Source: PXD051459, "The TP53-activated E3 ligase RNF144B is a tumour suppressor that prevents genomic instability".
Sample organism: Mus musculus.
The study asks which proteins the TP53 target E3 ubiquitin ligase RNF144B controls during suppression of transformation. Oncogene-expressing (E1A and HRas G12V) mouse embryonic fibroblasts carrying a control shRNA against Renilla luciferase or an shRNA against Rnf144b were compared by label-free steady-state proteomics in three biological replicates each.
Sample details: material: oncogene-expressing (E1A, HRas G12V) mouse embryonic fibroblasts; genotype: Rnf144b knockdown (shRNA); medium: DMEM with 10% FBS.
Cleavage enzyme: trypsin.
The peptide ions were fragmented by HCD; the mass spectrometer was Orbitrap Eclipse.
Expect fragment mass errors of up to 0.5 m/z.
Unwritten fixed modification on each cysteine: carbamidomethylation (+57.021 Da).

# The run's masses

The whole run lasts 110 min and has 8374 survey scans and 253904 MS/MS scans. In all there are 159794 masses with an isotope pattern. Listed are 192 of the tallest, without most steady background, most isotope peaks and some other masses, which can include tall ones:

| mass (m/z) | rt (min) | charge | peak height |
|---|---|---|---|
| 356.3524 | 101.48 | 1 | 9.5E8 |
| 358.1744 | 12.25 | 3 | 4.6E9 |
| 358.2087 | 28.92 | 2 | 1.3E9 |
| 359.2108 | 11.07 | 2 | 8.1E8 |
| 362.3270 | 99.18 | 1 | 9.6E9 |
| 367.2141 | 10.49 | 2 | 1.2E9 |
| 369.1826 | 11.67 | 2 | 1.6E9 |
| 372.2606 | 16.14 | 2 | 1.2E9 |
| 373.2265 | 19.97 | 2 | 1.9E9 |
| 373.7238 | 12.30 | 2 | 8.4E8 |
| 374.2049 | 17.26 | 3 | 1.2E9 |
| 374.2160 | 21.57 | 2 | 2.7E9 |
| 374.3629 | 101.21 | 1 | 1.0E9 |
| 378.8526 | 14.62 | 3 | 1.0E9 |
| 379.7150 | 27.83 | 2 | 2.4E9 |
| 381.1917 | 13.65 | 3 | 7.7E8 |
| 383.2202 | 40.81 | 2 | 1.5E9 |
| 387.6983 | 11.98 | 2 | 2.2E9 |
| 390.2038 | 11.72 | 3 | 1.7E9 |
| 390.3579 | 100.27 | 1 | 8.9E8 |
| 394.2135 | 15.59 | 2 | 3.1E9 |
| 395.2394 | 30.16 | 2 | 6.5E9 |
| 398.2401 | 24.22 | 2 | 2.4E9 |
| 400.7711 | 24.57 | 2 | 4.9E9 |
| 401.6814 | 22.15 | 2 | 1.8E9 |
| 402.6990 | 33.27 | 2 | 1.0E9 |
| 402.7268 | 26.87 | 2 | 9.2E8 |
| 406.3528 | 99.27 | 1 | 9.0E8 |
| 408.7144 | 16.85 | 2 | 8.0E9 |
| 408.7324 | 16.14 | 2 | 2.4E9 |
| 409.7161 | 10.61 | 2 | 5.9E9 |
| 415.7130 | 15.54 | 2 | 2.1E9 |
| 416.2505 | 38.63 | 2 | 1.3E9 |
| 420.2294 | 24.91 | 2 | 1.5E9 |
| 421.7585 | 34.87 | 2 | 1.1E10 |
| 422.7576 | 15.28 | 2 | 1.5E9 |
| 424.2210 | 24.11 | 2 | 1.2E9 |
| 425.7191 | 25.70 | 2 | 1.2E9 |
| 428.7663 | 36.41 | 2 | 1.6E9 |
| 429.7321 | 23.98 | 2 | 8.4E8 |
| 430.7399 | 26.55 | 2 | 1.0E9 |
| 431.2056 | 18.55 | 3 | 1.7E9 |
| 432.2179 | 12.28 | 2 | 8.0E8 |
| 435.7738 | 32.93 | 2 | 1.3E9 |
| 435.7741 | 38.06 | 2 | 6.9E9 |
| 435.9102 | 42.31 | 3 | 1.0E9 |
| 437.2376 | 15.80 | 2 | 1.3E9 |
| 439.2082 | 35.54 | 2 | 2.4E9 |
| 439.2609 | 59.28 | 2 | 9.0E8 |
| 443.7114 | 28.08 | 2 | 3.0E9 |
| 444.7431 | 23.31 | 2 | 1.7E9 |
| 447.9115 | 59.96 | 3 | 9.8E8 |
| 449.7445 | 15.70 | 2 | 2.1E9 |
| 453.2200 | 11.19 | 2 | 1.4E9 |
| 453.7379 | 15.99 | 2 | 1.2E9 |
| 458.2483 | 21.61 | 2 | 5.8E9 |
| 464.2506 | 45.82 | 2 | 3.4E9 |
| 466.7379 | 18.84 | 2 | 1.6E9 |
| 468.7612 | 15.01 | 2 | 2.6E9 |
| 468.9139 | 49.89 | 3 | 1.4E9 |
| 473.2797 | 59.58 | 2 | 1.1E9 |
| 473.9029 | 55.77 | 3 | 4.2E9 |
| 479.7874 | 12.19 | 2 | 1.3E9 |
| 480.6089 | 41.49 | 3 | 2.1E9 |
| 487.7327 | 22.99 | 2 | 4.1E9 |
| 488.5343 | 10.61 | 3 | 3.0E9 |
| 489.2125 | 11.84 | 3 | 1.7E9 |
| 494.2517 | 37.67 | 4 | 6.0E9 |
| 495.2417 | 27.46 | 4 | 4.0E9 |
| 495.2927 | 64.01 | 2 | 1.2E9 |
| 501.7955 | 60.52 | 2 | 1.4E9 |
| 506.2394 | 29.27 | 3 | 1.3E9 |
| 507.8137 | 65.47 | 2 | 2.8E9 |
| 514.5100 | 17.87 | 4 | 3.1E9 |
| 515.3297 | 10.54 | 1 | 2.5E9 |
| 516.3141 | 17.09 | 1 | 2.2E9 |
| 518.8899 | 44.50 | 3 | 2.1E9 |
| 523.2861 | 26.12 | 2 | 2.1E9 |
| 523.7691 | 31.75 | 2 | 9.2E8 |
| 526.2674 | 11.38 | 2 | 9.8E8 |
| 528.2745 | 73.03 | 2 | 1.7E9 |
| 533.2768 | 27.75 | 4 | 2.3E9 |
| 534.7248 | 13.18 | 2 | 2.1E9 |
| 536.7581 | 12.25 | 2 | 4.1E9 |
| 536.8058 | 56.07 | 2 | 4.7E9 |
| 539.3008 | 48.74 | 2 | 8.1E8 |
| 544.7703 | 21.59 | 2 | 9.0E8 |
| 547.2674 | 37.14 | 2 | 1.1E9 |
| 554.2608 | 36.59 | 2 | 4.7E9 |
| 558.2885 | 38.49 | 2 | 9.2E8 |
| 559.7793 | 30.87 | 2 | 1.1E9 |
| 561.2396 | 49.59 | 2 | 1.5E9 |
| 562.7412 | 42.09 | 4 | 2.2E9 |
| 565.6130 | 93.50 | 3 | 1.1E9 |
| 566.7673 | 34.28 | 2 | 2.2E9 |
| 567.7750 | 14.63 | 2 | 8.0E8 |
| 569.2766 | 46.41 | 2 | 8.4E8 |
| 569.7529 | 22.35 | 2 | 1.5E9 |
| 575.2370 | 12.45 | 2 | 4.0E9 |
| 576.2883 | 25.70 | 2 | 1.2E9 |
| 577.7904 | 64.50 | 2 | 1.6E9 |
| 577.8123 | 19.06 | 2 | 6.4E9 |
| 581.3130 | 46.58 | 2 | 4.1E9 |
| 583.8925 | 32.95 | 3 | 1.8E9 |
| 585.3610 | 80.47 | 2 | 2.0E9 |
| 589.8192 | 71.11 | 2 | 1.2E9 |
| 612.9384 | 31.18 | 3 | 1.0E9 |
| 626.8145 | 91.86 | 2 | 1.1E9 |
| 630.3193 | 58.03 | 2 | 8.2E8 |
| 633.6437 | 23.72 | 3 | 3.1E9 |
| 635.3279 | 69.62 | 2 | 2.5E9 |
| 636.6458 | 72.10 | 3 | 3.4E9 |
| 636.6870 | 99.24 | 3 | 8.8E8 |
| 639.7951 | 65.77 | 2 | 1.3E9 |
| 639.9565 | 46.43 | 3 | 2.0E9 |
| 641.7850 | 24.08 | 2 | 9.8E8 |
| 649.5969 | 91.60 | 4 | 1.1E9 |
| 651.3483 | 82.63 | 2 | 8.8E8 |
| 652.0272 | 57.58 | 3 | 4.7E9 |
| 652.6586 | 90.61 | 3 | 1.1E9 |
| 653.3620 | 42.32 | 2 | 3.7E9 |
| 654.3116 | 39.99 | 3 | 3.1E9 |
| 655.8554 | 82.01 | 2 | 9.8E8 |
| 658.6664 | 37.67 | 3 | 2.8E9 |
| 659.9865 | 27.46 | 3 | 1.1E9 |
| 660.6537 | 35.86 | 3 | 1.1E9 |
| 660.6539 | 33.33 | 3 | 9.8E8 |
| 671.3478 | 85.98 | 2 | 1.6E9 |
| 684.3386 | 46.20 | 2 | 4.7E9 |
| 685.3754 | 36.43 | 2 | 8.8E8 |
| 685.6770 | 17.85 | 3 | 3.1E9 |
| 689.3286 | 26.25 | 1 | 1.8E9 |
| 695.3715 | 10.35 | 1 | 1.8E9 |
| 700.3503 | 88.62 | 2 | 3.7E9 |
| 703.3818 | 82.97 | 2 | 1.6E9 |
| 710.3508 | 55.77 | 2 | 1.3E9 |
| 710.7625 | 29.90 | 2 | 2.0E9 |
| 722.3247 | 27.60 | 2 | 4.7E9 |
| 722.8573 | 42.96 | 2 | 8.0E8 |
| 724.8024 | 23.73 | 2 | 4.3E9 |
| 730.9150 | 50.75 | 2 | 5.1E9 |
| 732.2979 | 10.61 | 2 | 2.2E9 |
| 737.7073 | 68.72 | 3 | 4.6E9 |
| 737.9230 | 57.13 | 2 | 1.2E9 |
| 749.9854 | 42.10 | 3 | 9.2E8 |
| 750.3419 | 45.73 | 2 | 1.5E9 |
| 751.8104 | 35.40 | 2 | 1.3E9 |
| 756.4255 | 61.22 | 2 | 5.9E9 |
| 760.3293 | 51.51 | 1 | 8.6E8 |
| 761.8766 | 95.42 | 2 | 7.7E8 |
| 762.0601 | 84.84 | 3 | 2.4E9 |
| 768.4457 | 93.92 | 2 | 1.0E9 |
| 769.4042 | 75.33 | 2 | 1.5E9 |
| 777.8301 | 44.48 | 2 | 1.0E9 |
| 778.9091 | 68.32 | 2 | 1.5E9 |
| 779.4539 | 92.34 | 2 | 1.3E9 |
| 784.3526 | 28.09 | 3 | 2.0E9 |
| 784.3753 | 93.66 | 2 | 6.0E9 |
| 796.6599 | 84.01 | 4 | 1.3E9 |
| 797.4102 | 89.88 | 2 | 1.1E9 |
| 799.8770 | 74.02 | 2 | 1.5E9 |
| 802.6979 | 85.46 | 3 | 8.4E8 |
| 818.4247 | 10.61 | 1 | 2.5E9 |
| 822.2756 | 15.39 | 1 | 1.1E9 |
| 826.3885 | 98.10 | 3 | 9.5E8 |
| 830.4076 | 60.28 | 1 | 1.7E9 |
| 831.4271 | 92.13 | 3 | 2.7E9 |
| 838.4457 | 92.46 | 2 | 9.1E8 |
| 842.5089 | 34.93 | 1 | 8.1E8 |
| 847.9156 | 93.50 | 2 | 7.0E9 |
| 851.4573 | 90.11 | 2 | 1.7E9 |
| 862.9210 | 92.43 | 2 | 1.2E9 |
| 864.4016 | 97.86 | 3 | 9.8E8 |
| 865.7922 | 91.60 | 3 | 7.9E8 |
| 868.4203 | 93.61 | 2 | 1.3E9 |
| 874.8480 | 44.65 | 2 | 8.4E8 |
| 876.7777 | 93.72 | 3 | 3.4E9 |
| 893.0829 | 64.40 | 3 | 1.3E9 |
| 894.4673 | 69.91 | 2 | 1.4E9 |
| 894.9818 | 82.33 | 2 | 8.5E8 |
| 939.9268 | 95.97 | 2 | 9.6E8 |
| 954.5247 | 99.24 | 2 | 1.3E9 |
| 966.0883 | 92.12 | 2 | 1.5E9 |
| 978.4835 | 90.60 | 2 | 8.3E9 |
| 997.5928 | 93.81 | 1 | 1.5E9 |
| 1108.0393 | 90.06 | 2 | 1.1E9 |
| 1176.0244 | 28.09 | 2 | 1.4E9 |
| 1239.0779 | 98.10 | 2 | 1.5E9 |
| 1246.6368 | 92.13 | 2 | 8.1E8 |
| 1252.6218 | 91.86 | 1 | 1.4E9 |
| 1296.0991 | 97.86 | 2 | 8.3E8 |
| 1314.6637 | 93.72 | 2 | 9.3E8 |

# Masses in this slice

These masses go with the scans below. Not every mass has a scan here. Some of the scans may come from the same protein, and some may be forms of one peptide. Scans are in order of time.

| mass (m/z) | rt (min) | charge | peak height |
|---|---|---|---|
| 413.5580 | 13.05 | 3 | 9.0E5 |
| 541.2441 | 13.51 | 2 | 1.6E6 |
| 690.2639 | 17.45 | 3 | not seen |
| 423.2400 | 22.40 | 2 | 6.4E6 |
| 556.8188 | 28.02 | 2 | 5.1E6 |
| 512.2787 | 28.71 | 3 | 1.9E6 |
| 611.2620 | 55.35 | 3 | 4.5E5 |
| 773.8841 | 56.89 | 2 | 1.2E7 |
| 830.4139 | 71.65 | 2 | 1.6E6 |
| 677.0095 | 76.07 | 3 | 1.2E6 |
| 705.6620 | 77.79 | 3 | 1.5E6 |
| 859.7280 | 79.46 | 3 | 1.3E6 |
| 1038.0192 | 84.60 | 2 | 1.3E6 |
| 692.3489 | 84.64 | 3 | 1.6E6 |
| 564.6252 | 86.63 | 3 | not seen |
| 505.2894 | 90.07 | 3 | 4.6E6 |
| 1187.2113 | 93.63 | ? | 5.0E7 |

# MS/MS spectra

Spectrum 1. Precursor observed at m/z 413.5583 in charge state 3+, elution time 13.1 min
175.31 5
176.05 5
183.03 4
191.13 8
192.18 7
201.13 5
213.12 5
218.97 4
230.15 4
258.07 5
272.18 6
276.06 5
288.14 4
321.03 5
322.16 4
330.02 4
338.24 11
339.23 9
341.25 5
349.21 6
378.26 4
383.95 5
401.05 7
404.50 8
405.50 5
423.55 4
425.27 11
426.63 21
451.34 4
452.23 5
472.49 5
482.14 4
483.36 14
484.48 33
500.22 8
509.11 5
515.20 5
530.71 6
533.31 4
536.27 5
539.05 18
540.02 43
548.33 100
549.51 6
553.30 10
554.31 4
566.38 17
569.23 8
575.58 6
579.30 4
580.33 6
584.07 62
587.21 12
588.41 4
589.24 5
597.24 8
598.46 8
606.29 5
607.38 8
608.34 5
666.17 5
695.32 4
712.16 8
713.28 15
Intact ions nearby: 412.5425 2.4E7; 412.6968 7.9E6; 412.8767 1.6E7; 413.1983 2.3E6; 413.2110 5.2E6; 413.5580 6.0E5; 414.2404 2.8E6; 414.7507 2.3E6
Matches:
* RDEVSVQHIR [almost certain, 99%]
Marked peaks: 484.48 [y8^2]; 587.21 [b5]; 425.27 [y3]; 553.30 [y4]; 500.22 [b4]; 272.18 [b2]; 554.31 [y4 M+1]; 588.41 [b5 M+1]; 288.14 [y2]

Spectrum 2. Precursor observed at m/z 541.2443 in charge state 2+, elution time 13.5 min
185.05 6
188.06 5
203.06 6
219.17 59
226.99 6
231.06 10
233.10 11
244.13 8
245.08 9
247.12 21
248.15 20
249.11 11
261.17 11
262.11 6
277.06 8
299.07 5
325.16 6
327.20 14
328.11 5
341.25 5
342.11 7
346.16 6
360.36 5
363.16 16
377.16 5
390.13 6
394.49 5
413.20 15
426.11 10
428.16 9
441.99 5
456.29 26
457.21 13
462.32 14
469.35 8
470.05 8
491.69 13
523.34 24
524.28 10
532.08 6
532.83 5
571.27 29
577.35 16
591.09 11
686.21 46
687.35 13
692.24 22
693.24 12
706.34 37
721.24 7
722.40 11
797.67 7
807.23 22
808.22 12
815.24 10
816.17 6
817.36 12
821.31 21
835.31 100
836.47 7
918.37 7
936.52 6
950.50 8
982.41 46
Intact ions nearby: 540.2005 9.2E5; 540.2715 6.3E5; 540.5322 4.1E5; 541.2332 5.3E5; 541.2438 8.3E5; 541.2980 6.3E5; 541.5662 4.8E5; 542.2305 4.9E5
Matches:
* VFEDNSNEK [highly likely, 95%]
Marked peaks: 835.31 [y7]; 219.17 [a2]; 982.41 [y8]; 706.34 [y6]; 692.24 [b6]; 247.12 [b2]; 491.69 [y8^2]; 817.36 [y7-18]; 693.24 [b6 M+1]; 836.47 [y7 M+1]; 918.37 [b8-17]; 390.13 [y3]

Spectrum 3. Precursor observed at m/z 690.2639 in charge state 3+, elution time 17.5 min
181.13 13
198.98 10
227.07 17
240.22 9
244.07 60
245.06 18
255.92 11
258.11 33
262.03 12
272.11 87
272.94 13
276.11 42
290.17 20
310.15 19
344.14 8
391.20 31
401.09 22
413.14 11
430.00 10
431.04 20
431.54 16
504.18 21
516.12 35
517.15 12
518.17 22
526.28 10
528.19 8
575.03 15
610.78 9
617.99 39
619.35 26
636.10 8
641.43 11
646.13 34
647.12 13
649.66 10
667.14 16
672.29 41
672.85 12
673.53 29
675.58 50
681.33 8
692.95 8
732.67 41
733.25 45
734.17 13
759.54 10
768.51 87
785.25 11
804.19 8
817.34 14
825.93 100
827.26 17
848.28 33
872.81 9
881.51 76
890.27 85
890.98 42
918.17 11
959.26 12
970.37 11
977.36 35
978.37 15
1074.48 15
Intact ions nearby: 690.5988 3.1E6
Matches:
* ECEDADDKEEDNDIDEK [almost certain, 99%]
Marked peaks: 825.93 [y14^2]; 768.51 [y13^2]; 890.27 [y15^2]; 675.58 [y11^2]; 733.25 [y6]; 276.11 [y2]; 732.67 [y12^2]; 617.99 [y10^2]; 516.12 [b4-18]; 977.36 [y8]; 848.28 [y7]; 391.20 [y3]; 619.35 [y5]; 401.09 [b3-18]; 504.18 [y4]; 290.17 [b2]; 310.15 [y5^2]; 978.37 [y8 M+1]; 734.17 [y6 M+1]; 262.03 [a2]; 517.15 [b4-18 M+1]; 970.37 [y16^2]

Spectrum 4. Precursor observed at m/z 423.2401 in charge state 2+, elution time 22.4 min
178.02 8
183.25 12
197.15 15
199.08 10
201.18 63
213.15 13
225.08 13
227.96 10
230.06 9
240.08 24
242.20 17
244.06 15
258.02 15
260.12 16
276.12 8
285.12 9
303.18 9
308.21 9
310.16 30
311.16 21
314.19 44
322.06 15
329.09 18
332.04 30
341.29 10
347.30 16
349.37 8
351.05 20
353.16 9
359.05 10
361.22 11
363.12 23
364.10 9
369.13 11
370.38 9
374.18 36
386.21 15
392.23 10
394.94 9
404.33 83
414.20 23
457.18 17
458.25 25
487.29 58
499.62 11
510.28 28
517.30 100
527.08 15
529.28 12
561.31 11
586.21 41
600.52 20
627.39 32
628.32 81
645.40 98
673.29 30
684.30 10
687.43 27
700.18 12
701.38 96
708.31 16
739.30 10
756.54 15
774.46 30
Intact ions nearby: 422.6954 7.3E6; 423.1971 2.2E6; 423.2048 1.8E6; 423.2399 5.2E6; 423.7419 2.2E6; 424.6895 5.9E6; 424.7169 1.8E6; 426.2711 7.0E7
Matches:
* AEQLGSLK [highly likely, 95%]
Marked peaks: 517.30 [y5]; 645.40 [y6]; 404.33 [y4]; 201.18 [b2]; 586.21 [b6]; 774.46 [y7]; 329.09 [b3]; 242.20 [y2-18]; 260.12 [y2]; 347.30 [y3]

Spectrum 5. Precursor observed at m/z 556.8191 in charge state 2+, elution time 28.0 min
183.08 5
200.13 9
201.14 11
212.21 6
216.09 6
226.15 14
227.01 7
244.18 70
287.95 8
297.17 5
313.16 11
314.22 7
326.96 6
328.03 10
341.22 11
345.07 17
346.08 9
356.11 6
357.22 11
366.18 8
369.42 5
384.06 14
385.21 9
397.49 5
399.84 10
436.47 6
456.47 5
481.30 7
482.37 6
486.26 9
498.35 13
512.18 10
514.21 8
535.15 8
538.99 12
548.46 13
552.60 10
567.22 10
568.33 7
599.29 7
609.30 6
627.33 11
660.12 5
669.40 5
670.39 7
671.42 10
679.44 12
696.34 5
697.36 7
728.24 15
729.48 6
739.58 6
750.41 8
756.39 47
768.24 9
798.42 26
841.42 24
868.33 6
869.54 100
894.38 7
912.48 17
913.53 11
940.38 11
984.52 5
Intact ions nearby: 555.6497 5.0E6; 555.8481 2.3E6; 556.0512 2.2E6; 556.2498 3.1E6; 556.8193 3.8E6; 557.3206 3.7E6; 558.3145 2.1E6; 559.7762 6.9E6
Matches:
* RLVEEELPK [more likely than not, 80%]
Marked peaks: 869.54 [b7]; 244.18 [y2]; 756.39 [b6]; 226.15 [y2-18]; 498.35 [b4]; 357.22 [y3]; 627.33 [b5]; 341.22 [a3]; 486.26 [y4]; 481.30 [b4-17]; 609.30 [b5-18]

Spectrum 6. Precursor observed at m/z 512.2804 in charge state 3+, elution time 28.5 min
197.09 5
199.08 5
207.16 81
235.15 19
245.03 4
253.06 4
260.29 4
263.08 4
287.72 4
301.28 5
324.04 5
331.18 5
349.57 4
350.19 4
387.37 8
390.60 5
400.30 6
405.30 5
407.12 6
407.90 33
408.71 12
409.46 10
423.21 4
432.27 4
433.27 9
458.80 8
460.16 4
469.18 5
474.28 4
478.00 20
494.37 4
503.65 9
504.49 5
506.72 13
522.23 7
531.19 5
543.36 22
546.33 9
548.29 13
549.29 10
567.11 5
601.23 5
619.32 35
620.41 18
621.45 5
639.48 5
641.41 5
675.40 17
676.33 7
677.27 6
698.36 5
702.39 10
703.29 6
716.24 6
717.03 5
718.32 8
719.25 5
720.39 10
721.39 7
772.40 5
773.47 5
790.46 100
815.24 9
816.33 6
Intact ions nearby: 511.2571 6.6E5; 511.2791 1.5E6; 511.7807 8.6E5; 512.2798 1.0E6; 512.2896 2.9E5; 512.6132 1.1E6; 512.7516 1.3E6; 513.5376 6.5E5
Matches:
* TMTGLDTPVLM[Oxidation]VIK [almost certain, 98%]
Marked peaks: 619.32 [y5 or b6]; 407.90 [y7^2]; 702.39 [b7-18]; 720.39 [b7]; 458.80 [y8^2 or b9^2]; 718.32 [y6]; 703.29 [b7-18 M+1]; 719.25 [y6 M+1]; 260.29 [y2]

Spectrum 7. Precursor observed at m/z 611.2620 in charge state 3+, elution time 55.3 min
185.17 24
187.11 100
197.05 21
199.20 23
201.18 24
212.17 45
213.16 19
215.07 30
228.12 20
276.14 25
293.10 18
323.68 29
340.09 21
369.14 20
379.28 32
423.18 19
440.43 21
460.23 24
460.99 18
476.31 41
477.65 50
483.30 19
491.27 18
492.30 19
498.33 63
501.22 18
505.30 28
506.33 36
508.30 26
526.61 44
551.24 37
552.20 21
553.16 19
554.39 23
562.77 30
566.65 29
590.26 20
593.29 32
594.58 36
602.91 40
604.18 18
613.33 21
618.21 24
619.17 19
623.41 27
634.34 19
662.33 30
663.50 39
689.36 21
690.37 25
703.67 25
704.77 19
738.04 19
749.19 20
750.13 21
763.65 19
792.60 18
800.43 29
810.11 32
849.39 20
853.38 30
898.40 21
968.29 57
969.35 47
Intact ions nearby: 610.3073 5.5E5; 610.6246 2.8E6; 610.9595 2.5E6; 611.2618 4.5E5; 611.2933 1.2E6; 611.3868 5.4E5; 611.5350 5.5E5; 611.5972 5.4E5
Matches:
* DVPNPNQVDDDDEGFR [almost certain, 99%]
Marked peaks: 187.11 [a2]; 968.29 [y8]; 379.28 [y3]; 215.07 [b2]; 853.38 [y7]; 505.30 [b5-18]; 623.41 [y5]; 508.30 [y4]; 197.05 [b2-18]; 491.27 [y4-17]

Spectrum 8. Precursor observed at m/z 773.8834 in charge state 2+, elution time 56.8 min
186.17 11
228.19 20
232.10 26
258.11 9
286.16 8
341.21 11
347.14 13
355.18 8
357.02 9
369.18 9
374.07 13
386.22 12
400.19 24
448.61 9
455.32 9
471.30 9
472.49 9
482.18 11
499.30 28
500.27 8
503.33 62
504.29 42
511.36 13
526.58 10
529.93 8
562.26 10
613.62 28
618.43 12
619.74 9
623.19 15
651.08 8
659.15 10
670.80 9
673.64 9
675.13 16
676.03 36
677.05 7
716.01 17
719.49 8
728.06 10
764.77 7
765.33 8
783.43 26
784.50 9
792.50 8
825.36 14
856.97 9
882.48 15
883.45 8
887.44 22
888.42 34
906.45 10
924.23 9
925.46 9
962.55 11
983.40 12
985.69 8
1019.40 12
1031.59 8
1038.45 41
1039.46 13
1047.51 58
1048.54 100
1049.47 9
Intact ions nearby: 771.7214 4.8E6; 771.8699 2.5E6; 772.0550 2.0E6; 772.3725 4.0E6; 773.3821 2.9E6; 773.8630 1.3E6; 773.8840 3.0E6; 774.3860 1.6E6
Matches:
* GDINVCIVGDPSTAK selected as M+1 [highly likely, 85%]
* TRPGSGGGGCCVILR [less likely, 10%]
More than one sequence is compatible with the scan.
Marked peaks (top candidate): 503.33 [y5]; 1047.51 [y10]; 499.30 [b5]; 400.19 [b4]; 887.44 [y9]; 618.43 [y6]; 482.18 [b5-17]; 659.15 [b6]; 471.30 [a5]; 258.11 [a3]; 500.27 [b5 M+1]; 286.16 [b3]

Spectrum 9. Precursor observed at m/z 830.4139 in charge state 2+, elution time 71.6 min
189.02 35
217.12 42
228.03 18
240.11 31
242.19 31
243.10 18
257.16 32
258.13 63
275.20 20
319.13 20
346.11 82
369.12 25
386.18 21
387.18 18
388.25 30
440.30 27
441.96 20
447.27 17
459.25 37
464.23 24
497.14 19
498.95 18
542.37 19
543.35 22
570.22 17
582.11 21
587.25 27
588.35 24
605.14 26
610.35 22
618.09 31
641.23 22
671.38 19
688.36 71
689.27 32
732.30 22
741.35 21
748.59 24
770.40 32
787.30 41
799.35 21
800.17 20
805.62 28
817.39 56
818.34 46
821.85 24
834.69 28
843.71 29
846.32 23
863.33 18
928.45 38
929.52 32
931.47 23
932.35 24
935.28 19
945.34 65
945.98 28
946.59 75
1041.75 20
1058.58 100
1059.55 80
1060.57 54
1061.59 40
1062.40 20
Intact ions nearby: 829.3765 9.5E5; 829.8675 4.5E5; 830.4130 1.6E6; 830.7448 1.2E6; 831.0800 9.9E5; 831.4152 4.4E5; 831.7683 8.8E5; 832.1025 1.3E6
Matches:
* SPVYGNPQETAQGRR [almost certain, 99%]
Marked peaks: 688.36 [y6]; 945.34 [y8]; 817.39 [y7]; 689.27 [y6 M+1]; 618.09 [b6]; 388.25 [y3]; 587.25 [y5]; 799.35 [y7-18]; 671.38 [y6-17]; 447.27 [b4]

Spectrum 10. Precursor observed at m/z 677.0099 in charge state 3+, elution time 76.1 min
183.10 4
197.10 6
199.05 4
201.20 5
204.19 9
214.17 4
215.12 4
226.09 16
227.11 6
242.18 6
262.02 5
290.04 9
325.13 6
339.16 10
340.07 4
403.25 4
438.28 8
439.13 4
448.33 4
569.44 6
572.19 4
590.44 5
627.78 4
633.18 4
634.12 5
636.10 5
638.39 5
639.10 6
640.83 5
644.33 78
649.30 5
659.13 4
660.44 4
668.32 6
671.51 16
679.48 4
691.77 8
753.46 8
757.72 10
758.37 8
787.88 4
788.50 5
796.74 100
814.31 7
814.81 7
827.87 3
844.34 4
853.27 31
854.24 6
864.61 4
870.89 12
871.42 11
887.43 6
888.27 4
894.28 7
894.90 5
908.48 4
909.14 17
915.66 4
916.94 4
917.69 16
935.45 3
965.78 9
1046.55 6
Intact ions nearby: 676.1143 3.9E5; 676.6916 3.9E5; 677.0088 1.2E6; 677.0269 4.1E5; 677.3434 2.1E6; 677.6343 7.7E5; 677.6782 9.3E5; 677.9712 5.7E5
Matches:
* VPQLPITN[Deamidated]FNRDWQDGK [about even, 40%]
* VPQLPITNFN[Deamidated]RDWQDGK [less likely, 30%]
* VPQLPITNFNRDWQ[Deamidated]DGK [less likely, 25%]
The fragments leave the site open.
Marked peaks (top candidate): 796.74 [y13^2]; 644.33 [y16^3]; 853.27 [y14^2]; 965.78 [y16^2]; 204.19 [y2]; 438.28 [b4]; 325.13 [b3]; 887.43 [y7-17]; 197.10 [b2]; 640.83 [y10^2]; 864.61 [b8]; 916.94 [y15^2]; 888.27 [y7-17 M+1]

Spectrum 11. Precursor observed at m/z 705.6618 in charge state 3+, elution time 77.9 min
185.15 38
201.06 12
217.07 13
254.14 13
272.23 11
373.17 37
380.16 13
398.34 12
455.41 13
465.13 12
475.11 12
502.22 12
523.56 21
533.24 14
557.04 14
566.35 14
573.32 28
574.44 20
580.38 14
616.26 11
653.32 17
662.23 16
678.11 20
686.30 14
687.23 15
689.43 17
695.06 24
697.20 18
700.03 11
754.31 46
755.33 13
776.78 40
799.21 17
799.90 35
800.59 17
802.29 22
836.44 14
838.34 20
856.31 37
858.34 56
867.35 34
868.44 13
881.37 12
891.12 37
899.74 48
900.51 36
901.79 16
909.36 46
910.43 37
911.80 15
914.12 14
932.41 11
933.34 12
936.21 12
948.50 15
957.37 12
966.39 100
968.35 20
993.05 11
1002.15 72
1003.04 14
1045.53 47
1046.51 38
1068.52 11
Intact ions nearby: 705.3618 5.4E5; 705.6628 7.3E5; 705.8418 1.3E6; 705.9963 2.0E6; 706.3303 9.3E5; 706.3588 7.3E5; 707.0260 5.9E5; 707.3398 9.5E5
Matches: unassigned

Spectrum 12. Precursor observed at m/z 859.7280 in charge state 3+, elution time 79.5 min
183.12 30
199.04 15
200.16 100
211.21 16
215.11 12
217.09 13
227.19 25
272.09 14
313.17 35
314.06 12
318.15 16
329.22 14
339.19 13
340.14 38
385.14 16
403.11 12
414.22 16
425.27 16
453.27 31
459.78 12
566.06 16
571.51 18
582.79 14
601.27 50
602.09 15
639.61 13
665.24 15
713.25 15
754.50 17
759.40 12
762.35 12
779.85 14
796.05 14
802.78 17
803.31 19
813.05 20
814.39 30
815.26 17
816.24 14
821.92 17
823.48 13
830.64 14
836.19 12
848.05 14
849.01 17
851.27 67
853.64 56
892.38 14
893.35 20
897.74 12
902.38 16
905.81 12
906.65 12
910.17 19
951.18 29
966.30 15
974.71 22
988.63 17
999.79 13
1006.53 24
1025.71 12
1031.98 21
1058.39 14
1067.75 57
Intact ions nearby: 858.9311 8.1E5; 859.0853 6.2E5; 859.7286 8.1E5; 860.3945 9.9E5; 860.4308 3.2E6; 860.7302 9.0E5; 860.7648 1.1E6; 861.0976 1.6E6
Matches:
* AQIMADELFSSHTDLDSDPELDK [almost certain, 99%]
Marked peaks: 200.16 [b2]; 1067.75 [y19^2]; 853.64 [y15^2]; 601.27 [y5]; 313.17 [b3]; 183.12 [b2-17]; 974.71 [y17^2]; 1031.98 [y18^2]; 803.31 [y7]; 910.17 [y16^2]; 602.09 [y5 M+1]; 830.64 [b15^2]; 779.85 [y14^2]; 759.40 [b7]

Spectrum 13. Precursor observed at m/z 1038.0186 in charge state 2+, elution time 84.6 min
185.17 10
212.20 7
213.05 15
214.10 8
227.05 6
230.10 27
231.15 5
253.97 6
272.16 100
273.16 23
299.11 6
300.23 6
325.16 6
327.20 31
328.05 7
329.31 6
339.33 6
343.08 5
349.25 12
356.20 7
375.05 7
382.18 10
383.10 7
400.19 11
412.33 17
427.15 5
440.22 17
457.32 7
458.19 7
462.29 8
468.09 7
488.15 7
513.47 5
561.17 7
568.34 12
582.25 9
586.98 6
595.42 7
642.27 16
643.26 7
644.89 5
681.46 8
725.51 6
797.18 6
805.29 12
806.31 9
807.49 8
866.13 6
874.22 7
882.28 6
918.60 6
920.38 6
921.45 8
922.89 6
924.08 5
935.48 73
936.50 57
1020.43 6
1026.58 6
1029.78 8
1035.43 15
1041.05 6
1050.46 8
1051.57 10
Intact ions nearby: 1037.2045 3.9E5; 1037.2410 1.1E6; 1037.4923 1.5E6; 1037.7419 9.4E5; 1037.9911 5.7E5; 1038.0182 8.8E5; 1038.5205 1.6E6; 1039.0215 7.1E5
Matches:
* AVTQISVDLIDDYPASDPR [highly likely, 90%]
Marked peaks: 272.16 [y2 or b3]; 642.27 [y6]; 1035.43 [y9]; 805.29 [y7]; 400.19 [b4]; 382.18 [b4-18]; 582.25 [b6-18]; 1029.78 [p-17^2]; 681.46 [b7-18]; 643.26 [y6 M+1]; 920.38 [y8]

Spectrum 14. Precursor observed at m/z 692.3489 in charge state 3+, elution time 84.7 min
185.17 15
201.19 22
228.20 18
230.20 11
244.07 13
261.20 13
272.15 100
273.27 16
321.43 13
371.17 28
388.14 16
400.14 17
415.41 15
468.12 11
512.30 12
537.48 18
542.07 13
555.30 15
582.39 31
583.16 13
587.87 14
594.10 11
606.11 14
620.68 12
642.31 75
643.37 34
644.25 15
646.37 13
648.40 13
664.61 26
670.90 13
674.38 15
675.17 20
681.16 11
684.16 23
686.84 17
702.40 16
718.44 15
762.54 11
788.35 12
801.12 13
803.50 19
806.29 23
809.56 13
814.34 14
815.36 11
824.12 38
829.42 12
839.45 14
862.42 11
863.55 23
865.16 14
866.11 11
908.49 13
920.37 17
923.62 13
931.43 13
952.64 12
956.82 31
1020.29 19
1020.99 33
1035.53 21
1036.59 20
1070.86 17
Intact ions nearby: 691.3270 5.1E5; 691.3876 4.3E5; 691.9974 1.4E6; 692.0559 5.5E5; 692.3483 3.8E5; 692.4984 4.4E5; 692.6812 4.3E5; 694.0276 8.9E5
The same neutral mass as scan 13, in a different charge state and at about the same time. The peaks in common include scan 13's b4, y6, y8 and y9.
Matches:
* AVTQISVDLIDDYPASDPR [highly likely, 90%]
Marked peaks: 272.15 [y2 or b3]; 642.31 [y6]; 643.37 [y6 M+1]; 582.39 [b6-18]; 1035.53 [y9]; 920.37 [y8]; 400.14 [b4]; 814.34 [b8]; 244.07 [a3]; 788.35 [y7-17]

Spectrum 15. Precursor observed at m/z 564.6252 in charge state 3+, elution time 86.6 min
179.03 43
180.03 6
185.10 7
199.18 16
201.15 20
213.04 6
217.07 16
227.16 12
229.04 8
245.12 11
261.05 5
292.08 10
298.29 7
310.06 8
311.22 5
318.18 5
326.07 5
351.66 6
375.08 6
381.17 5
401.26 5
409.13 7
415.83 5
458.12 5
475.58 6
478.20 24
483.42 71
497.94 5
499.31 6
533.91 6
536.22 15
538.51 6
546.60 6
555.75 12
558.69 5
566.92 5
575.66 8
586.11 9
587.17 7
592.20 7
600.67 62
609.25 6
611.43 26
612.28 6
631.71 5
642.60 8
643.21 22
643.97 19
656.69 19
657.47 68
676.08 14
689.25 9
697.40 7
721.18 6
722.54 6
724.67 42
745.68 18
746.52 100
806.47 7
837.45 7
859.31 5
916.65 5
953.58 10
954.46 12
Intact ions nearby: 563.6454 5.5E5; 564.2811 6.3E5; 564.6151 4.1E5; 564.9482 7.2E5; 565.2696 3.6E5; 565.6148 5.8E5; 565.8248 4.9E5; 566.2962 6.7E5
Matches:
* DEPEAAELILHDALR [almost certain, 98%]
Marked peaks: 483.42 [y13^3]; 724.67 [y13^2 or y6]; 611.43 [y5]; 217.07 [a2]; 676.08 [y12^2]; 227.16 [b2-18]; 245.12 [b2]; 612.28 [y5 M+1]

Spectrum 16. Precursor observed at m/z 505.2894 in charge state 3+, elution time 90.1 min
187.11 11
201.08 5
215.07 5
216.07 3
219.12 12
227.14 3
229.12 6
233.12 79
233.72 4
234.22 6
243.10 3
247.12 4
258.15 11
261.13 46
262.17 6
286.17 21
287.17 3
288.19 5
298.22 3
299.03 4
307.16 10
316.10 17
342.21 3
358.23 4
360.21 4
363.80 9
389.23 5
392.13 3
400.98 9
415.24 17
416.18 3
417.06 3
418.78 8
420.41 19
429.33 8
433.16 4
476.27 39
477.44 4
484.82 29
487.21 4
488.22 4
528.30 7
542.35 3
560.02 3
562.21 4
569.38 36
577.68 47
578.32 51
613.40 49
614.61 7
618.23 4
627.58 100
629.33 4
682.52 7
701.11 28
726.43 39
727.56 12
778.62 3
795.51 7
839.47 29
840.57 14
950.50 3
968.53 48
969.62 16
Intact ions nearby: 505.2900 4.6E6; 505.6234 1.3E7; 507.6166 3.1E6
Matches:
* LFVWEILHSTIR [almost certain, 99%]
Marked peaks: 627.58 [y10^2]; 233.12 [a2]; 578.32 [y9^2]; 613.40 [y5]; 968.53 [y8]; 261.13 [b2]; 476.27 [y4]; 726.43 [y6]; 484.82 [y8^2]; 839.47 [y7]; 701.11 [y11^2]; 420.41 [y7^2]; 969.62 [y8 M+1]; 840.57 [y7 M+1]; 727.56 [y6 M+1]; 307.16 [y5^2]; 363.80 [y6^2]; 528.30 [b4-18]; 288.19 [y2]; 389.23 [y3]; 477.44 [y4 M+1]; 360.21 [b3]; 950.50 [y8-18]; 342.21 [b3-18]

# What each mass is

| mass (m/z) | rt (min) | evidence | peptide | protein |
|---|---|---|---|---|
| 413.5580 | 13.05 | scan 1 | RDEVSVQHIR | Ttc19 |
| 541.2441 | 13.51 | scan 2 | VFEDNSNEK | Htatsf1 |
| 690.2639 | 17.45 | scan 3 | ECEDADDKEEDNDIDEK | Htatsf1 |
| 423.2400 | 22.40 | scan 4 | AEQLGSLK | Nup133 |
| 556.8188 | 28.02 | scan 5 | RLVEEELPK (uncertain) | Hirip3, if the peptide is right |
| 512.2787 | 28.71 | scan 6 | TMTGLDTPVLM[Oxidation]VIK | Oxr1 |
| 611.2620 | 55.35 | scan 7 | DVPNPNQVDDDDEGFR | Ncbp1 |
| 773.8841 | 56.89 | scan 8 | GDINVCIVGDPSTAK selected as M+1 | - |
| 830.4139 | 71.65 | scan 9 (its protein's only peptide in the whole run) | SPVYGNPQETAQGRR | Snx25 (rests on one peptide) |
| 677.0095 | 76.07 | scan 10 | VPQLPITN[Deamidated]FNRDWQDGK (site uncertain) | Flnc |
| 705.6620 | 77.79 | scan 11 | unassigned | - |
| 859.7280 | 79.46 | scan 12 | AQIMADELFSSHTDLDSDPELDK | Nup133 |
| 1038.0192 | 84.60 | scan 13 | AVTQISVDLIDDYPASDPR | Nup133 |
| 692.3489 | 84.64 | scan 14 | AVTQISVDLIDDYPASDPR | Nup133 |
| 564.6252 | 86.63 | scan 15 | DEPEAAELILHDALR | Ttc19 |
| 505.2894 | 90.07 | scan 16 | LFVWEILHSTIR | Ncbp1 |
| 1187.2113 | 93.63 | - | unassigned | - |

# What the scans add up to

- Scans 1 and 15: 2 peptides of Tetratricopeptide repeat protein 19, mitochondrial (Ttc19, Q8CC21). These scans cover residues 101-115 and 342-351 of its 365 residues.
- Scans 2 and 3: 2 peptides of 17S U2 SnRNP complex component HTATSF1 (Htatsf1, Q8BGC0). These scans cover residues 658-674 and 700-708 of its 757 residues.
- Scans 4, 12, 13 and 14: 3 peptides of Nuclear pore complex protein Nup133 (Nup133, Q8R0G9). These scans cover residues 536-577 and 1127-1134 of its 1155 residues.
- Scans 7 and 16: 2 peptides of Nuclear cap-binding protein subunit 1 (Ncbp1, Q3UYV9). These scans cover residues 523-538 and 635-646 of its 790 residues.